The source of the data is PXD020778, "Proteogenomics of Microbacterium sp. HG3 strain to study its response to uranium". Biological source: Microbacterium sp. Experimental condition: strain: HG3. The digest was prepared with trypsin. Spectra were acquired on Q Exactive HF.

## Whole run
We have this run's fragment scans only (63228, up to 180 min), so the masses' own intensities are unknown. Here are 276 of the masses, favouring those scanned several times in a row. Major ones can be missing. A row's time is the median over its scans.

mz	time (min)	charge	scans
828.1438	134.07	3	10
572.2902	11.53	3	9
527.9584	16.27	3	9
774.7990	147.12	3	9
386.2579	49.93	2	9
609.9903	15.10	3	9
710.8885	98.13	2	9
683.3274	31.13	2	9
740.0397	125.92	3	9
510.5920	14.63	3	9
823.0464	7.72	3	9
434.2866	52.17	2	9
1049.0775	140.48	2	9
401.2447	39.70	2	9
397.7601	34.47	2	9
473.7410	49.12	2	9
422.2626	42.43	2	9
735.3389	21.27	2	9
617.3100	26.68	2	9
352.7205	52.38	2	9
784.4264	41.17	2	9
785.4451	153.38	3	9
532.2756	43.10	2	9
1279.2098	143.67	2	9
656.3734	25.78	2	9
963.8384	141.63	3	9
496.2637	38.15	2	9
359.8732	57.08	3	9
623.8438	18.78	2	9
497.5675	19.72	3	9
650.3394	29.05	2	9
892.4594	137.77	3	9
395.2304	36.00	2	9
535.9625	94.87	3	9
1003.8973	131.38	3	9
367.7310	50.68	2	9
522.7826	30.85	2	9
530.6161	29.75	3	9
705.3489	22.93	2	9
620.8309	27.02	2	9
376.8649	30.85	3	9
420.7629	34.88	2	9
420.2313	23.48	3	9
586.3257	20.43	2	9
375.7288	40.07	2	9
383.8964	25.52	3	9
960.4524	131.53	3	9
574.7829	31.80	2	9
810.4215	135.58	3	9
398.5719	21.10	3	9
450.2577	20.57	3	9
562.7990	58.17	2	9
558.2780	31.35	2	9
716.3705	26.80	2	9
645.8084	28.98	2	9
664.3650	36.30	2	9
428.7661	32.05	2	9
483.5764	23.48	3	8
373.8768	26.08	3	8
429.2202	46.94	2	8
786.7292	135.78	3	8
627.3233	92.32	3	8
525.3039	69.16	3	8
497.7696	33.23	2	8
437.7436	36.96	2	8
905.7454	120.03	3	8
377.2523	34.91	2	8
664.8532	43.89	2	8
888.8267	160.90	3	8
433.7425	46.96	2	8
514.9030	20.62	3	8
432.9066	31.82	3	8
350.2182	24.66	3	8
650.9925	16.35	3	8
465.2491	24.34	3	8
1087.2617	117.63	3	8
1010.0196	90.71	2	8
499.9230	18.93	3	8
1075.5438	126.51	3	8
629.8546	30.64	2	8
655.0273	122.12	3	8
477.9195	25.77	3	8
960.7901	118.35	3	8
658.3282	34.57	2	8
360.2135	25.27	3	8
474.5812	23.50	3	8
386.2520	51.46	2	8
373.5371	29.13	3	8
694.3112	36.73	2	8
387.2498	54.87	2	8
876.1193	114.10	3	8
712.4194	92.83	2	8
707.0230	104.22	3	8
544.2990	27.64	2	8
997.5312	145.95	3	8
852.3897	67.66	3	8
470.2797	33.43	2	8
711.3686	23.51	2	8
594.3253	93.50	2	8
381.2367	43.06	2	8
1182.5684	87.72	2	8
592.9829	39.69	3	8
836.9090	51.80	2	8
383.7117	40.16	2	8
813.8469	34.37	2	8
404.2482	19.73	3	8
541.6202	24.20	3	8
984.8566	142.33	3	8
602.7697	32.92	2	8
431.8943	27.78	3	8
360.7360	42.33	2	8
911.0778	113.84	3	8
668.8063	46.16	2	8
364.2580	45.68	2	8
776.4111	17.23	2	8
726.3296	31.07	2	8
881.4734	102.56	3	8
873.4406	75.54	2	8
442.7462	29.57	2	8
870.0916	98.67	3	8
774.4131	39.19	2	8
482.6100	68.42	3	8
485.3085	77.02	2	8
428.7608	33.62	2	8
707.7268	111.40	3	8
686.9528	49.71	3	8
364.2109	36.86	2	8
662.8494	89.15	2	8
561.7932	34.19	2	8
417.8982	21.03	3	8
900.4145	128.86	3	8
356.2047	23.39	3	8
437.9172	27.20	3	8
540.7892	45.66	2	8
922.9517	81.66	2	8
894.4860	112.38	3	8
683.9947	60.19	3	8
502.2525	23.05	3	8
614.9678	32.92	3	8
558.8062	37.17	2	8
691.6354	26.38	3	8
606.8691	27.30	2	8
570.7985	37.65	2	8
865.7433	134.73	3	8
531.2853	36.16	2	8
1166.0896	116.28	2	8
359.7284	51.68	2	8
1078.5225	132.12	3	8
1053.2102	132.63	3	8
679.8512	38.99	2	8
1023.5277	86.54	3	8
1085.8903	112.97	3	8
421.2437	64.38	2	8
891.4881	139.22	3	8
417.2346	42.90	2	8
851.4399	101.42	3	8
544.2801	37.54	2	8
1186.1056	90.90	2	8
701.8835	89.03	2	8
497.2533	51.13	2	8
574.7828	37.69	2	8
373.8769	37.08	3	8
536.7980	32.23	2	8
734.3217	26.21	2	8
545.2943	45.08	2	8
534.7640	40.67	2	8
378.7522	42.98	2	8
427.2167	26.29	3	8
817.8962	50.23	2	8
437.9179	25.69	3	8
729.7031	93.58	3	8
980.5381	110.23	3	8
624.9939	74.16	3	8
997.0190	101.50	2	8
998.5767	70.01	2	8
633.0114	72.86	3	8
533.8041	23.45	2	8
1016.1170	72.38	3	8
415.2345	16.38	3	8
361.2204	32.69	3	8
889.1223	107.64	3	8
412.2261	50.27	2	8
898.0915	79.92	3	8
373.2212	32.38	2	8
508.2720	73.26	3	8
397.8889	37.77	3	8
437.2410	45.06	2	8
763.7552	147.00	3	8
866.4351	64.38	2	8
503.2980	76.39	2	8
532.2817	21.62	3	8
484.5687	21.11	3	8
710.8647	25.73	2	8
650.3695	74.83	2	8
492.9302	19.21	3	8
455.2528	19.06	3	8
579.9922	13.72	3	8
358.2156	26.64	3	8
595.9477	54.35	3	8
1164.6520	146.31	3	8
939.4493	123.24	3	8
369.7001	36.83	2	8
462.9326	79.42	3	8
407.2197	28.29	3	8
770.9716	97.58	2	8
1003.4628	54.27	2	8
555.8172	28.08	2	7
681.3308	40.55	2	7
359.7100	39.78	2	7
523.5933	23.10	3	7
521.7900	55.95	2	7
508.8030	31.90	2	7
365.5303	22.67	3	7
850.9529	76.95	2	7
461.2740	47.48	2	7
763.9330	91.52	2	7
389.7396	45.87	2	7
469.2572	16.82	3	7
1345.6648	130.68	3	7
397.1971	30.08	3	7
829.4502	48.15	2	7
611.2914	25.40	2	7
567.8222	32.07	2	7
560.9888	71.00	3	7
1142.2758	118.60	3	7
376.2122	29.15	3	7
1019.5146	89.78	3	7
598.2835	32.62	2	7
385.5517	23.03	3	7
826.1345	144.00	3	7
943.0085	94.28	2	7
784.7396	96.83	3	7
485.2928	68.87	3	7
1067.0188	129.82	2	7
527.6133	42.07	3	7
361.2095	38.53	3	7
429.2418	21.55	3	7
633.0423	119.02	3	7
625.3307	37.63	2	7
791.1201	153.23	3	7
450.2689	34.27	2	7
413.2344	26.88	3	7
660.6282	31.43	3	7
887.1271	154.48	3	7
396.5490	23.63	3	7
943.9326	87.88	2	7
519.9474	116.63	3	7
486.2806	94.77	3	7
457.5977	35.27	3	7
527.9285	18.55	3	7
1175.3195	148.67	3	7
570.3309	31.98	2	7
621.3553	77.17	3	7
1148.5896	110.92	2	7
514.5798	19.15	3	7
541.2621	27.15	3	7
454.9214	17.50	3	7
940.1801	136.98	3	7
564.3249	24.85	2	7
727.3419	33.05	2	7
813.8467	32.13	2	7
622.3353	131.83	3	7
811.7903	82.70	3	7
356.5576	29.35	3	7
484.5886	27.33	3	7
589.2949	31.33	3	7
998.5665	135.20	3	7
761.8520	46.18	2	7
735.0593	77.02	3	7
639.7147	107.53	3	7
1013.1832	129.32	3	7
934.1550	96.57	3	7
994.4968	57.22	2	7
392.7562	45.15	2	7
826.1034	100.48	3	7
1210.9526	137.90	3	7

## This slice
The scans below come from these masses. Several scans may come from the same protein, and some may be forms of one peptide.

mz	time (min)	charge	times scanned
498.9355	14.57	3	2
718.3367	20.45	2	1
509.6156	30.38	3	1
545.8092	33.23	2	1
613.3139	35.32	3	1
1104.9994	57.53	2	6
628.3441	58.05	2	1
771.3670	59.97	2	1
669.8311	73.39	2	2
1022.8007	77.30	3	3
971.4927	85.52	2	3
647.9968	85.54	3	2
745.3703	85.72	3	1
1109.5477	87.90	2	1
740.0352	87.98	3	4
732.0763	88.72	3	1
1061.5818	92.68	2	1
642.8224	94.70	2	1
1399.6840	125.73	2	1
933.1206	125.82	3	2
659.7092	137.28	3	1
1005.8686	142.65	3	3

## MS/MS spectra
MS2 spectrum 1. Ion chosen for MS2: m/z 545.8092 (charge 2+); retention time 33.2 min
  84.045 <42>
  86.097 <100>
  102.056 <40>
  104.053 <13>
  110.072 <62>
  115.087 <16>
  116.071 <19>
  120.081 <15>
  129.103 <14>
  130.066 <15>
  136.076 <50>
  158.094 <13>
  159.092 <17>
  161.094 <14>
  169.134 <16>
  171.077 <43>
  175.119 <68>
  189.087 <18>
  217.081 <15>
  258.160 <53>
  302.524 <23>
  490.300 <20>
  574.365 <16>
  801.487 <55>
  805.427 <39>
Proposed sequence: TSTPTLTTIR
Est. probability: 0.90
Marked peaks: 86.097 = L/I immonium | 158.094 = y1-17 | 161.094 = a2 | 171.077 = b2-18 | 175.119 = y1 | 189.087 = b2 | 490.300 = y4 | 801.487 = y7

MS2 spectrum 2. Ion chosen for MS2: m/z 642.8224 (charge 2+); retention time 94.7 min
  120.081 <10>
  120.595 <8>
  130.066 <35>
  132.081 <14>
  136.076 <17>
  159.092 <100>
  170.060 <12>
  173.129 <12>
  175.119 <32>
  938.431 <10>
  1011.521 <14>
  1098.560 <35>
Proposed sequence: WSNSFDLIFR
Est. probability: 0.90
Marked peaks: 120.081 = F immonium | 159.092 = W immonium | 175.119 = y1 | 1011.521 = y8 | 1098.560 = y9

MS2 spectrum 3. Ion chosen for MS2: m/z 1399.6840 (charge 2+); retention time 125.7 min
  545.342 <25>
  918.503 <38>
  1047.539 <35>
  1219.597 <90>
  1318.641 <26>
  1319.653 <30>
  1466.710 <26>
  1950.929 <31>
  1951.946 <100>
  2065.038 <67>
Proposed sequence: GDEWFVLGGGSN(deam)LFVGDEPFEGTVIR
Est. probability: 0.50
Runners-up: GDEWFVLGGGSNLFVGDEPFEGTVIR at M+1 (0.40)
Marked peaks (best match): 545.342 = y5 | 918.503 = y8 | 1047.539 = y9 | 1219.597 = y11 | 1318.641 = y12 | 1319.653 = y12 iso1 | 1951.946 = y19 | 2065.038 = y20

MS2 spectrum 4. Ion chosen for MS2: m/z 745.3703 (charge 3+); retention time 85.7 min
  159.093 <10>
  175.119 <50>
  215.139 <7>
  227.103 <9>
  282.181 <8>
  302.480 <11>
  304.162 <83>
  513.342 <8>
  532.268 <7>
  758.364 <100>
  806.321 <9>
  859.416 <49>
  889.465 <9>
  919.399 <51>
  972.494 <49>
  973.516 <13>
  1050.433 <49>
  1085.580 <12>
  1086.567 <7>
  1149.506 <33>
Proposed sequence: M(ox)THQYELMVILTPEIDER
Est. probability: 0.90
Marked peaks: 175.119 = y1 | 215.139 = LT internal | 227.103 = PE internal | 304.162 = y2 | 532.268 = y4 | 758.364 = y6 | 806.321 = b6 | 859.416 = y7 | 919.399 = b7 | 972.494 = y8 | 1050.433 = b8 | 1085.580 = y9 | 1149.506 = b9

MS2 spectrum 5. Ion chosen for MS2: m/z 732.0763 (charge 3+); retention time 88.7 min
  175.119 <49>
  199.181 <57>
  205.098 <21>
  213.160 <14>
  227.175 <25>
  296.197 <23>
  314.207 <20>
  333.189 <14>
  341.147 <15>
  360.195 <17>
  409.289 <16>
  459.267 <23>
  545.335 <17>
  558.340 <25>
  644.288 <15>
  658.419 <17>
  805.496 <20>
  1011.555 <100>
Proposed sequence: LISLPASTTEGLPENLVVANR
Est. probability: 0.90
Marked peaks: 175.119 = y1 | 199.181 = a2 | 213.160 = LV internal | 227.175 = b2 | 296.197 = b3-18 | 314.207 = b3 | 341.147 = PEN internal | 360.195 = y3 | 459.267 = y4 | 558.340 = y5 | 1011.555 = y9

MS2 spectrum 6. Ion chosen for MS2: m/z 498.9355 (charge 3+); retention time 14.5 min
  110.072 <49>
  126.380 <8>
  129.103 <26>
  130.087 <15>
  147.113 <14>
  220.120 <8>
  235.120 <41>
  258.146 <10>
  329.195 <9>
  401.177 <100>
Proposed sequence: REDPHTVAVTIEK
Est. probability: 0.60
Runners-up: other (0.40)
Marked peaks: 110.072 = H immonium | 129.103 = y1-18 | 130.087 = y1-17 | 147.113 = y1 | 235.120 = PH internal | 258.146 = y2-18 | 401.177 = b3

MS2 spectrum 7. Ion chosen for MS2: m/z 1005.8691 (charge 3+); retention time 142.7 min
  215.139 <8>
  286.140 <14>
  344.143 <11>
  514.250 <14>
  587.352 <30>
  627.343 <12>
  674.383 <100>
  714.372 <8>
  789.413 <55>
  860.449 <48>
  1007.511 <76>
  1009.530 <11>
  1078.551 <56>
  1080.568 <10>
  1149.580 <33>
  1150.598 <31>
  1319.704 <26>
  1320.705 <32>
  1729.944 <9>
Proposed sequence: GLDLDLSAASELTPTLVGLAAFADSPTTIR
Est. probability: 0.90
Marked peaks: 215.139 = LT internal | 286.140 = b3 | 344.143 = DLD internal | 514.250 = b5 | 587.352 = y5 | 627.343 = b6 | 674.383 = y6 | 714.372 = b7 | 789.413 = y7 | 860.449 = y8 | 1007.511 = y9 | 1078.551 = y10 | 1080.568 = y21(2+) | 1149.580 = y11 | 1319.704 = y13 | 1320.705 = y13 iso1 | 1729.944 = y17

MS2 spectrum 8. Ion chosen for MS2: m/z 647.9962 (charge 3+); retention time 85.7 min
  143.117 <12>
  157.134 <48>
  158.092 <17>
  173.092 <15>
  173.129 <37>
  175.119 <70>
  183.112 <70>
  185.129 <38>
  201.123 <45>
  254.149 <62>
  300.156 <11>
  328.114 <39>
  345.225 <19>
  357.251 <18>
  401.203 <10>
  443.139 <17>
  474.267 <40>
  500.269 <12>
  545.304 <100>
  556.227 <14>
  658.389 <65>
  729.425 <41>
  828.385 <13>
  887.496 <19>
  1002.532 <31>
Proposed sequence: VTAIDPDDLDGTAIAEAVR
Est. probability: 0.99
Marked peaks: 157.134 = AI-28 internal | 158.092 = y1-17 | 173.092 = TA internal | 173.129 = a2 | 175.119 = y1 | 183.112 = b2-18 | 185.129 = AI internal | 201.123 = b2 | 254.149 = b3-18 | 300.156 = AID internal | 328.114 = DPD internal | 345.225 = y3 | 401.203 = TAID internal | 443.139 = DPDD internal | 474.267 = y4 | 500.269 = b5 | 545.304 = y5 | 556.227 = PDDLD internal | 658.389 = y6 | 729.425 = y7 | 887.496 = y9

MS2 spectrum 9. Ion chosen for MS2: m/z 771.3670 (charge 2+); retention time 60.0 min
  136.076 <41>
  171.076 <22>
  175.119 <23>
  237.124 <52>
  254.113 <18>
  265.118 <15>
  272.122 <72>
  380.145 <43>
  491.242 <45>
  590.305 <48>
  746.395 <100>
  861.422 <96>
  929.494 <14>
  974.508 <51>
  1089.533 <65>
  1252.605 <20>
Proposed sequence: STTYDIDGVVMANR
Est. probability: 0.99
Marked peaks: 136.076 = Y immonium | 171.076 = b2-18 | 175.119 = y1 | 237.124 = TY-28 internal | 265.118 = TY internal | 272.122 = b3-18 | 380.145 = TYD internal | 491.242 = y4 | 590.305 = y5 | 746.395 = y7 | 861.422 = y8 | 974.508 = y9 | 1089.533 = y10 | 1252.605 = y11

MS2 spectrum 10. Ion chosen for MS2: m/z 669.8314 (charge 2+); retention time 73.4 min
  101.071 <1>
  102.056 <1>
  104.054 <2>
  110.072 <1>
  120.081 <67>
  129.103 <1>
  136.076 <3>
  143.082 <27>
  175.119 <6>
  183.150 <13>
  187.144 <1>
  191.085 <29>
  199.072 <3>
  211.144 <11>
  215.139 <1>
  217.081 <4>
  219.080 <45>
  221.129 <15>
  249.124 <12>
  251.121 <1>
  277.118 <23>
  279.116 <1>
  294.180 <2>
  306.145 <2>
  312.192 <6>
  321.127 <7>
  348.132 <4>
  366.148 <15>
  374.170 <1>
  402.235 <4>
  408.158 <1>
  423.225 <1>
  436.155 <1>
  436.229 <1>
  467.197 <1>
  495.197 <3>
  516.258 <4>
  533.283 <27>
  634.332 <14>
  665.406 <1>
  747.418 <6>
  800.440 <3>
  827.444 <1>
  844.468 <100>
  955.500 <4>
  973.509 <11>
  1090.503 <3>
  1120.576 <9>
Proposed sequence: SMFEPITPGGFR
Est. probability: 0.99
Marked peaks: 102.056 = E immonium | 104.054 = M immonium | 120.081 = F immonium | 175.119 = y1 | 183.150 = PI-28 internal | 187.144 = IT-28 internal | 191.085 = a2 | 211.144 = PI internal | 215.139 = IT internal | 219.080 = b2 | 249.124 = FE-28 internal | 251.121 = MF-28 internal | 277.118 = FE internal | 279.116 = MF internal | 294.180 = PIT-18 internal | 312.192 = PIT internal | 366.148 = b3 | 374.170 = FEP internal | 408.158 = MFE internal | 436.229 = y4 | 516.258 = y5-17 | 533.283 = y5 | 634.332 = y6 | 747.418 = y7 | 827.444 = y8-17 | 844.468 = y8 | 955.500 = y9-18 | 973.509 = y9 | 1120.576 = y10

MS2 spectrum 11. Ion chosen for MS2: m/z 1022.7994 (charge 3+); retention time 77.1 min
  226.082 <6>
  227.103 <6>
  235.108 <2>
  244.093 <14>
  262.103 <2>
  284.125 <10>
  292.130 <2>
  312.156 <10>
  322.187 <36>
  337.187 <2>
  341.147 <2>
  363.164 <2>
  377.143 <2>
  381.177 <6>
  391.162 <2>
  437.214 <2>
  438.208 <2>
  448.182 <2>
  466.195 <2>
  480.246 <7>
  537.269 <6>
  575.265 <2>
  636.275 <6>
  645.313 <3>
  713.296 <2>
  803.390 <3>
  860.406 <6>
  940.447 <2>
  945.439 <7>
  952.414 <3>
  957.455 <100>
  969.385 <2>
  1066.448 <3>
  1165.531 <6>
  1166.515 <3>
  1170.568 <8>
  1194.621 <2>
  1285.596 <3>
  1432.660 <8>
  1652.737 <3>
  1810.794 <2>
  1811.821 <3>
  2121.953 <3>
Proposed sequence: SSSFGPEGPVPVDSAGYFDNVPGGTAHDFR
Est. probability: 0.90
Marked peaks: 227.103 = PE internal | 235.108 = SF internal | 244.093 = b3-18 | 262.103 = b3 | 284.125 = GPE internal | 292.130 = SFG internal | 312.156 = PVD internal | 322.187 = y2 | 341.147 = GPEG internal | 377.143 = FDN internal | 381.177 = PEGP internal | 391.162 = b4-18 | 437.214 = y3 | 448.182 = b5-18 | 466.195 = b5 | 480.246 = PEGPV internal | 645.313 = y5 | 803.390 = y7 | 860.406 = y8 | 945.439 = b10 | 957.455 = y9 | 1170.568 = y11 | 1285.596 = y12 | 1432.660 = y13 | 1652.737 = y15 | 1810.794 = y17 | 2121.953 = y20

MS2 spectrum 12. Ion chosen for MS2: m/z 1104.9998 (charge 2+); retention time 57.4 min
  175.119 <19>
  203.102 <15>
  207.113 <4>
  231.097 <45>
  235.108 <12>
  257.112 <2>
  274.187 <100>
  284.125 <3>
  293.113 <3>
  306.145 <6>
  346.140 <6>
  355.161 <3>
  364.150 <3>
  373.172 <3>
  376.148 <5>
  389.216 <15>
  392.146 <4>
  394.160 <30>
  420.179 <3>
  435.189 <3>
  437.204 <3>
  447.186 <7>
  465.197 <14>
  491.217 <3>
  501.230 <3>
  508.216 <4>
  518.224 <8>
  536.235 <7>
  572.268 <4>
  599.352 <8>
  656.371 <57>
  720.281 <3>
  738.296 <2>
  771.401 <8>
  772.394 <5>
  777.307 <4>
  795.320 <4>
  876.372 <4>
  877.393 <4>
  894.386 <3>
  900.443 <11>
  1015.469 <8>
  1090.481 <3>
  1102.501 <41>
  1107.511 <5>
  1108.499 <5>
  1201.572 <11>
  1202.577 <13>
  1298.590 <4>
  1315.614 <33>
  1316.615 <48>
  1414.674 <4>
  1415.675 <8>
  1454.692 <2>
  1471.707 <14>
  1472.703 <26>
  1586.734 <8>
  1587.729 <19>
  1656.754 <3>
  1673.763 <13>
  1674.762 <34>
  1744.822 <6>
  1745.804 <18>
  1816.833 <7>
Proposed sequence: TEYAASDGVNVSDEDGPIDVR
Est. probability: 0.99
Marked peaks: 175.119 = y1 | 203.102 = a2 | 207.113 = YA-28 internal | 231.097 = b2 | 235.108 = YA internal | 274.187 = y2 | 293.113 = EY internal | 306.145 = YAA internal | 346.140 = EYA-18 internal | 364.150 = EYA internal | 376.148 = b3-18 | 389.216 = y3 | 394.160 = b3 | 435.189 = EYAA internal | 437.204 = a4 | 447.186 = b4-18 | 465.197 = b4 | 518.224 = b5-18 | 536.235 = b5 | 599.352 = y5 | 656.371 = y6 | 720.281 = b7-18 | 738.296 = b7 | 771.401 = y7 | 777.307 = b8-18 | 795.320 = b8 | 876.372 = b9-18 | 894.386 = b9 | 900.443 = y8 | 1015.469 = y9 | 1090.481 = b11-17 | 1102.501 = y10 | 1201.572 = y11 | 1202.577 = y11 iso1 | 1298.590 = y12-17 | 1315.614 = y12 | 1316.615 = y12 iso1 | 1414.674 = y13 | 1454.692 = y14-17 | 1471.707 = y14 | 1586.734 = y15 | 1656.754 = y16-17 | 1673.763 = y16

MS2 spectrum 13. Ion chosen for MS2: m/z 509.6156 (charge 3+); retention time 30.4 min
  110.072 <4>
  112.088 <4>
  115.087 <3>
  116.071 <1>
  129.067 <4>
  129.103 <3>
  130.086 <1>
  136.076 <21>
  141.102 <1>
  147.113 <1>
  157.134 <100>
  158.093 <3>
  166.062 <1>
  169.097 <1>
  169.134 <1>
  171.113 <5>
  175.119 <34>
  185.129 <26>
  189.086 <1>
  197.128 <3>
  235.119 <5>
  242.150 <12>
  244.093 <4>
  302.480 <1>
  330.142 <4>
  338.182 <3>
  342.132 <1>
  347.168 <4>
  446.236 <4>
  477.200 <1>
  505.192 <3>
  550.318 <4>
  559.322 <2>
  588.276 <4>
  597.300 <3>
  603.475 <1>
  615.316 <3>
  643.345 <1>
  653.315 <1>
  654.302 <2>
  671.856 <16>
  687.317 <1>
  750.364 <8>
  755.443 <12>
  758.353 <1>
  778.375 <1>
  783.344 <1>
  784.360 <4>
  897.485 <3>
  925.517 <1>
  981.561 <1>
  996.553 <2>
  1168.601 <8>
Proposed sequence: ALGADTSRPVLVGDR
Est. probability: 0.99
Marked peaks: 112.088 = R-17 immonium | 129.067 = GA internal | 157.134 = a2 | 158.093 = y1-17 | 169.134 = PV-28 internal | 171.113 = LG internal | 175.119 = y1 | 185.129 = b2 | 189.086 = TS internal | 197.128 = PV internal | 242.150 = b3 | 244.093 = GAD internal | 330.142 = y3-17 | 347.168 = y3 | 446.236 = y4 | 550.318 = y10(2+) | 559.322 = y5 | 643.345 = y12(2+) | 671.856 = y13(2+) | 755.443 = y7

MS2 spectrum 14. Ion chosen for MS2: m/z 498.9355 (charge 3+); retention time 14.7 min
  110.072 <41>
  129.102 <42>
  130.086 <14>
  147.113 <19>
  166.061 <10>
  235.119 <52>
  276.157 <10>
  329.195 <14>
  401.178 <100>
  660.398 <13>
Proposed sequence: REDPHTVAVTIEK
Est. probability: 0.90
Marked peaks: 110.072 = H immonium | 129.102 = y1-18 | 130.086 = y1-17 | 147.113 = y1 | 235.119 = PH internal | 276.157 = y2 | 401.178 = b3 | 660.398 = y6

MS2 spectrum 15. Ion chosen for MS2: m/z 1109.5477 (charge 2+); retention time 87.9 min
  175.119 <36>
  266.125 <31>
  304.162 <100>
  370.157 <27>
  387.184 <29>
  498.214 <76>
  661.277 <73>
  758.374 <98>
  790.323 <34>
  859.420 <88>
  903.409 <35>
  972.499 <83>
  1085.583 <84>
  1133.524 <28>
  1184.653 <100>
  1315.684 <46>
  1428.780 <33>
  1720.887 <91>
Compared with scan 4, the neutral mass is about 16.01 Da lighter. Shared peaks include that scan's y1, y2, y6, y7, y8 and y9. Moved by the same mass: scan 4's b6 to 790.323, b7 to 903.409.
Proposed sequence: MTHQYELMVILTPEIDER
Est. probability: 0.99
Marked peaks: 175.119 = y1 | 266.125 = HQ internal | 304.162 = y2 | 370.157 = b3 | 498.214 = b4 | 661.277 = b5 | 758.374 = y6 | 790.323 = b6 | 859.420 = y7 | 903.409 = b7 | 972.499 = y8 | 1085.583 = y9 | 1133.524 = b9 | 1184.653 = y10 | 1315.684 = y11 | 1428.780 = y12 | 1720.887 = y14

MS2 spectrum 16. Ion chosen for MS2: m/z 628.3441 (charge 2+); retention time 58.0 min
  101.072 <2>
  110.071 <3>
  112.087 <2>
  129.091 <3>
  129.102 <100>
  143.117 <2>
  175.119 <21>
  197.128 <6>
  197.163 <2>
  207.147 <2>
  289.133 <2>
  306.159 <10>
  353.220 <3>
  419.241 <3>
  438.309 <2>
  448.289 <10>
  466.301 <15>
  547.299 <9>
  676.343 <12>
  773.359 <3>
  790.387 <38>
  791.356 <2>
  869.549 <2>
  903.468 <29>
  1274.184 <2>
Proposed sequence: (pyro)-QLKLNEQIMR
Est. probability: 0.99
Marked peaks: 101.072 = Q immonium | 112.087 = R-17 immonium | 175.119 = y1 | 197.128 = a2 | 289.133 = y2-17 | 306.159 = y2 | 353.220 = b3 | 419.241 = y3 | 438.309 = a4 | 448.289 = b4-18 | 466.301 = b4 | 547.299 = y4 | 676.343 = y5 | 773.359 = y6-17 | 790.387 = y6 | 903.468 = y7

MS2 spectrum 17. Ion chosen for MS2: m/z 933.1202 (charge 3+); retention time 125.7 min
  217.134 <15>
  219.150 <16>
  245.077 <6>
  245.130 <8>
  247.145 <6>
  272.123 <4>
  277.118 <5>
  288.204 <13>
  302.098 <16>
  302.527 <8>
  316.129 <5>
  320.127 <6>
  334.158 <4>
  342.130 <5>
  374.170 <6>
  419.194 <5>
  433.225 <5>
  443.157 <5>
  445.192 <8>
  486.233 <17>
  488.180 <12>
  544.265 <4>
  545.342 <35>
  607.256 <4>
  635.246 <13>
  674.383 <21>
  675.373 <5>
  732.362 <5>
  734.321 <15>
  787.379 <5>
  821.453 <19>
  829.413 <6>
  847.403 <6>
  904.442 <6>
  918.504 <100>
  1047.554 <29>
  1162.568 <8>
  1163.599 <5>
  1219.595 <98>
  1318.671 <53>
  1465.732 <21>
Proposed sequence: GDEWFVLGGGSNLFVGDEPFEGTVIR
Est. probability: 0.99
Marked peaks: 217.134 = PF-28 internal | 219.150 = FV-28 internal | 245.077 = DE internal | 245.130 = PF internal | 247.145 = FV internal | 272.123 = VGD internal | 277.118 = FE internal | 288.204 = y2 | 302.098 = b3 | 316.129 = EW internal | 334.158 = WF internal | 342.130 = DEP internal | 374.170 = EPF internal | 419.194 = FVGD internal | 433.225 = WFV internal | 488.180 = b4 | 545.342 = y5 | 607.256 = a5 | 635.246 = b5 | 674.383 = y6 | 734.321 = b6 | 821.453 = y7 | 847.403 = b7 | 918.504 = y8 | 1047.554 = y9 | 1162.568 = y10 | 1219.595 = y11 | 1318.671 = y12 | 1465.732 = y13

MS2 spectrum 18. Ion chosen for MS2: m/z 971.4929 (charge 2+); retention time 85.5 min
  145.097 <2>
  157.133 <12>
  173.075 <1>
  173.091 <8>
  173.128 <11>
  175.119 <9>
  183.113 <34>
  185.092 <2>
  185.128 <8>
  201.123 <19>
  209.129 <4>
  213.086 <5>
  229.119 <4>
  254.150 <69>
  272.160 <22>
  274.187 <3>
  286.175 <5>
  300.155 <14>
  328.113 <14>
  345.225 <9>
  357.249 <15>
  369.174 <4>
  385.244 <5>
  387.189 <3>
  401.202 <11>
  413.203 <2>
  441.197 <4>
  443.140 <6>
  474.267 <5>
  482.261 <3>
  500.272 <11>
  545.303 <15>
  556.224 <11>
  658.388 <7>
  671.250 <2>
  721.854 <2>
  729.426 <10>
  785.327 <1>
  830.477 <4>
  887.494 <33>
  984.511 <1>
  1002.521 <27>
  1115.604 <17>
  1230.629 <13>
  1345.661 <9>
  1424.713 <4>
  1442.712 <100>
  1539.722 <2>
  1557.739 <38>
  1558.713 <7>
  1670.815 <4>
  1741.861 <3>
Same neutral mass as scan 8, in a different charge state and at about the same time. Recurring here: scan 8's b5, y1, y3, y4, y5, y6, y7 and y9.
Proposed sequence: VTAIDPDDLDGTAIAEAVR
Est. probability: 0.99
Marked peaks: 145.097 = TA-28 internal | 157.133 = AI-28 internal | 173.091 = TA internal | 173.128 = a2 | 175.119 = y1 | 183.113 = b2-18 | 185.092 = DP-28 internal | 185.128 = AI internal | 201.123 = b2 | 213.086 = DP internal | 229.119 = ID internal | 254.150 = b3-18 | 272.160 = b3 | 274.187 = y2 | 286.175 = TAI internal | 300.155 = AID internal | 328.113 = DPD internal | 345.225 = y3 | 357.249 = a4 | 385.244 = b4 | 387.189 = LDGT internal | 401.202 = TAID internal | 441.197 = IDPD internal | 443.140 = DPDD internal | 474.267 = y4 | 482.261 = b5-18 | 500.272 = b5 | 545.303 = y5 | 556.224 = PDDLD internal | 658.388 = y6 | 721.854 = y14(2+) | 729.426 = y7 | 830.477 = y8 | 887.494 = y9 | 984.511 = y10-18 | 1002.521 = y10 | 1115.604 = y11 | 1230.629 = y12 | 1345.661 = y13 | 1424.713 = y14-18 | 1442.712 = y14 | 1539.722 = y15-18 | 1557.739 = y15 | 1670.815 = y16 | 1741.861 = y17

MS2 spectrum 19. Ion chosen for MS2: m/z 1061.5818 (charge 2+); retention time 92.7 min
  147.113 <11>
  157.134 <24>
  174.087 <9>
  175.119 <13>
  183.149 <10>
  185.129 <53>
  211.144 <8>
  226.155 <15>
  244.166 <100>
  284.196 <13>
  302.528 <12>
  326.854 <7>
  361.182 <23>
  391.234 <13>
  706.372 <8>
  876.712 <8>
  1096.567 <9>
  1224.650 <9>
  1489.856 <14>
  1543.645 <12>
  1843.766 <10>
Proposed sequence: AIVFDSPTKLTLESLDFPK at M+1
Est. probability: 0.90
Marked peaks: 147.113 = y1 | 157.134 = a2 | 185.129 = b2 | 226.155 = y2-18 | 244.166 = y2 | 284.196 = b3 | 391.234 = y3 | 706.372 = y6

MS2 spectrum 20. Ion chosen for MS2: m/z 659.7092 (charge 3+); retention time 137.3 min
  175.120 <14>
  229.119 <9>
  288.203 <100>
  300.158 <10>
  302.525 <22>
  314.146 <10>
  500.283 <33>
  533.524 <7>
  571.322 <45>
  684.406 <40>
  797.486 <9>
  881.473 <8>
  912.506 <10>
Proposed sequence: NAQLQALAAALDILAPDLR
Est. probability: 0.99
Marked peaks: 175.120 = y1 | 229.119 = LD internal | 288.203 = y2 | 300.158 = ALD internal | 314.146 = b3 | 500.283 = y4 | 571.322 = y5 | 684.406 = y6 | 797.486 = y7 | 881.473 = b9 | 912.506 = y8

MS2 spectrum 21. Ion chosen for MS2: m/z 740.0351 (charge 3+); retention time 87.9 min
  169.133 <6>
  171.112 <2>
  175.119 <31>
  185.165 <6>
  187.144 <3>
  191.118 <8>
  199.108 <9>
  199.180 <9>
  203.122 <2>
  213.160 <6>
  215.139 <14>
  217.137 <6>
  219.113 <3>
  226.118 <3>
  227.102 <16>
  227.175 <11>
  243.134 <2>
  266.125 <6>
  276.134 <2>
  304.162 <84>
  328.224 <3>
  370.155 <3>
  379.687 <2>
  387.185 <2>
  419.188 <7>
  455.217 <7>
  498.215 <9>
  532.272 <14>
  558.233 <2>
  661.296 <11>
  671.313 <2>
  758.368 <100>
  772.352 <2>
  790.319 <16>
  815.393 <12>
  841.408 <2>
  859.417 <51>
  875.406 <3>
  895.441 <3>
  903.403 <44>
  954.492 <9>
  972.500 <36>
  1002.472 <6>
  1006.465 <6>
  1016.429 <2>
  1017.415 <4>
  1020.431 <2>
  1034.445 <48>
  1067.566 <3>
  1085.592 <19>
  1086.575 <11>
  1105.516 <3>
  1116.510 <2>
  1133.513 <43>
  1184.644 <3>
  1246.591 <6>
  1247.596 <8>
Same neutral mass as scan 15, in a different charge state and at about the same time. Recurring here: that scan's b9, y1, y2, y6, y7, y8, y9 and y10.
Proposed sequence: MTHQYELMVILTPEIDER
Est. probability: 0.99
Marked peaks: 171.112 = TP-28 internal | 175.119 = y1 | 185.165 = VI-28 internal | 187.144 = LT-28 internal | 199.108 = TP internal | 199.180 = IL-28 internal | 213.160 = VI internal | 215.139 = LT internal | 227.102 = PE internal | 227.175 = IL internal | 243.134 = EL internal | 266.125 = HQ internal | 304.162 = y2 | 328.224 = ILT internal | 370.155 = b3 | 379.687 = y6(2+) | 419.188 = y3 | 455.217 = PEID internal | 498.215 = b4 | 532.272 = y4 | 558.233 = HQYE internal | 758.368 = y6 | 790.319 = b6 | 841.408 = y7-18 | 859.417 = y7 | 875.406 = a7 | 903.403 = b7 | 954.492 = y8-18 | 972.500 = y8 | 1016.429 = b8-18 | 1017.415 = b8-17 | 1034.445 = b8 | 1067.566 = y9-18 | 1085.592 = y9 | 1105.516 = a9 | 1133.513 = b9 | 1184.644 = y10 | 1246.591 = b10 | 1247.596 = b10 iso1

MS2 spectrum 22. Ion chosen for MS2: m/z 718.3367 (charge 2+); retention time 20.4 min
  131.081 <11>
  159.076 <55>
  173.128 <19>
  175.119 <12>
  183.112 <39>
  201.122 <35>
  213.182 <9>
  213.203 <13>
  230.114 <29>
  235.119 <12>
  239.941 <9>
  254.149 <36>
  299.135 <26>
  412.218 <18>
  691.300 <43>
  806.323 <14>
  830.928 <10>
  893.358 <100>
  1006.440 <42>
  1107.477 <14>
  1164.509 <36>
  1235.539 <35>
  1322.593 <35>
Proposed sequence: ISAGTISDERGTND
Est. probability: 0.99
Marked peaks: 131.081 = SA-28 internal | 159.076 = SA internal | 173.128 = a2 | 183.112 = b2-18 | 201.122 = b2 | 230.114 = AGT internal | 254.149 = b3-18 | 412.218 = b5-18 | 691.300 = y6 | 806.323 = y7 | 893.358 = y8 | 1006.440 = y9 | 1107.477 = y10 | 1164.509 = y11 | 1235.539 = y12

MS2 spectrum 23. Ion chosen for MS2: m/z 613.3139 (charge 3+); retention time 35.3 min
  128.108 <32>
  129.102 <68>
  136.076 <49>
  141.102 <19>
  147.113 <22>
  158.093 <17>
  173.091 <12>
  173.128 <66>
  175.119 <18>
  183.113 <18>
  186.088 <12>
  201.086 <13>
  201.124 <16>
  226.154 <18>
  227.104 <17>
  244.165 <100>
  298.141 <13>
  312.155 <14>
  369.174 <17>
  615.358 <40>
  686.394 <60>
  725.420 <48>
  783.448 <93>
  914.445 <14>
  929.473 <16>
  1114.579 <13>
Proposed sequence: AEQQAGHGYLPAGGNVLR
Est. probability: 0.90
Marked peaks: 136.076 = Y immonium | 158.093 = y1-17 | 173.091 = a2 | 175.119 = y1 | 186.088 = AGG internal | 201.086 = b2 | 615.358 = y6 | 686.394 = y7 | 783.448 = y8

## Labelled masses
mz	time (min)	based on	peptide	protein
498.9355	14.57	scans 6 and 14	REDPHTVAVTIEK	-
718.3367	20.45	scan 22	ISAGTISDERGTND	-
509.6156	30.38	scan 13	ALGADTSRPVLVGDR	-
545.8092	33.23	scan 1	TSTPTLTTIR	-
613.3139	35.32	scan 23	AEQQAGHGYLPAGGNVLR	-
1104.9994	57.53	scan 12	TEYAASDGVNVSDEDGPIDVR	-
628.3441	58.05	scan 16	(pyro)-QLKLNEQIMR	rpsF
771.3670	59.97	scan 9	STTYDIDGVVMANR	-
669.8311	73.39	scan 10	SMFEPITPGGFR	-
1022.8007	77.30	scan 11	SSSFGPEGPVPVDSAGYFDNVPGGTAHDFR	-
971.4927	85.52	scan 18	VTAIDPDDLDGTAIAEAVR	-
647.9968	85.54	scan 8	VTAIDPDDLDGTAIAEAVR	-
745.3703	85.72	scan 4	M(ox)THQYELMVILTPEIDER	rpsF
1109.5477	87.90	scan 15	MTHQYELMVILTPEIDER	rpsF
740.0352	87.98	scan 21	MTHQYELMVILTPEIDER	rpsF
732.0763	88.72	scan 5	LISLPASTTEGLPENLVVANR	-
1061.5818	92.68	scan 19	AIVFDSPTKLTLESLDFPK at M+1	-
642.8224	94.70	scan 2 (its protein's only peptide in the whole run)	WSNSFDLIFR	aspC (rests on one peptide)
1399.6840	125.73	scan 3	GDEWFVLGGGSN(deam)LFVGDEPFEGTVIR (uncertain)	UDP-N-acetylmuramate dehydrogenase (A0ACD4B494)
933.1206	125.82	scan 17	GDEWFVLGGGSNLFVGDEPFEGTVIR	UDP-N-acetylmuramate dehydrogenase (A0ACD4B494)
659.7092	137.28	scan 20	NAQLQALAAALDILAPDLR	-
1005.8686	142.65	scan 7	GLDLDLSAASELTPTLVGLAAFADSPTTIR	-

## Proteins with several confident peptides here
- Scans 4, 15, 16 and 21: 2 peptides of 30S ribosomal protein S6 (rpsF, A0ACD4B662, Microbacterium maritypicum). These scans cover residues 1-18 and 79-88 of its 122 residues.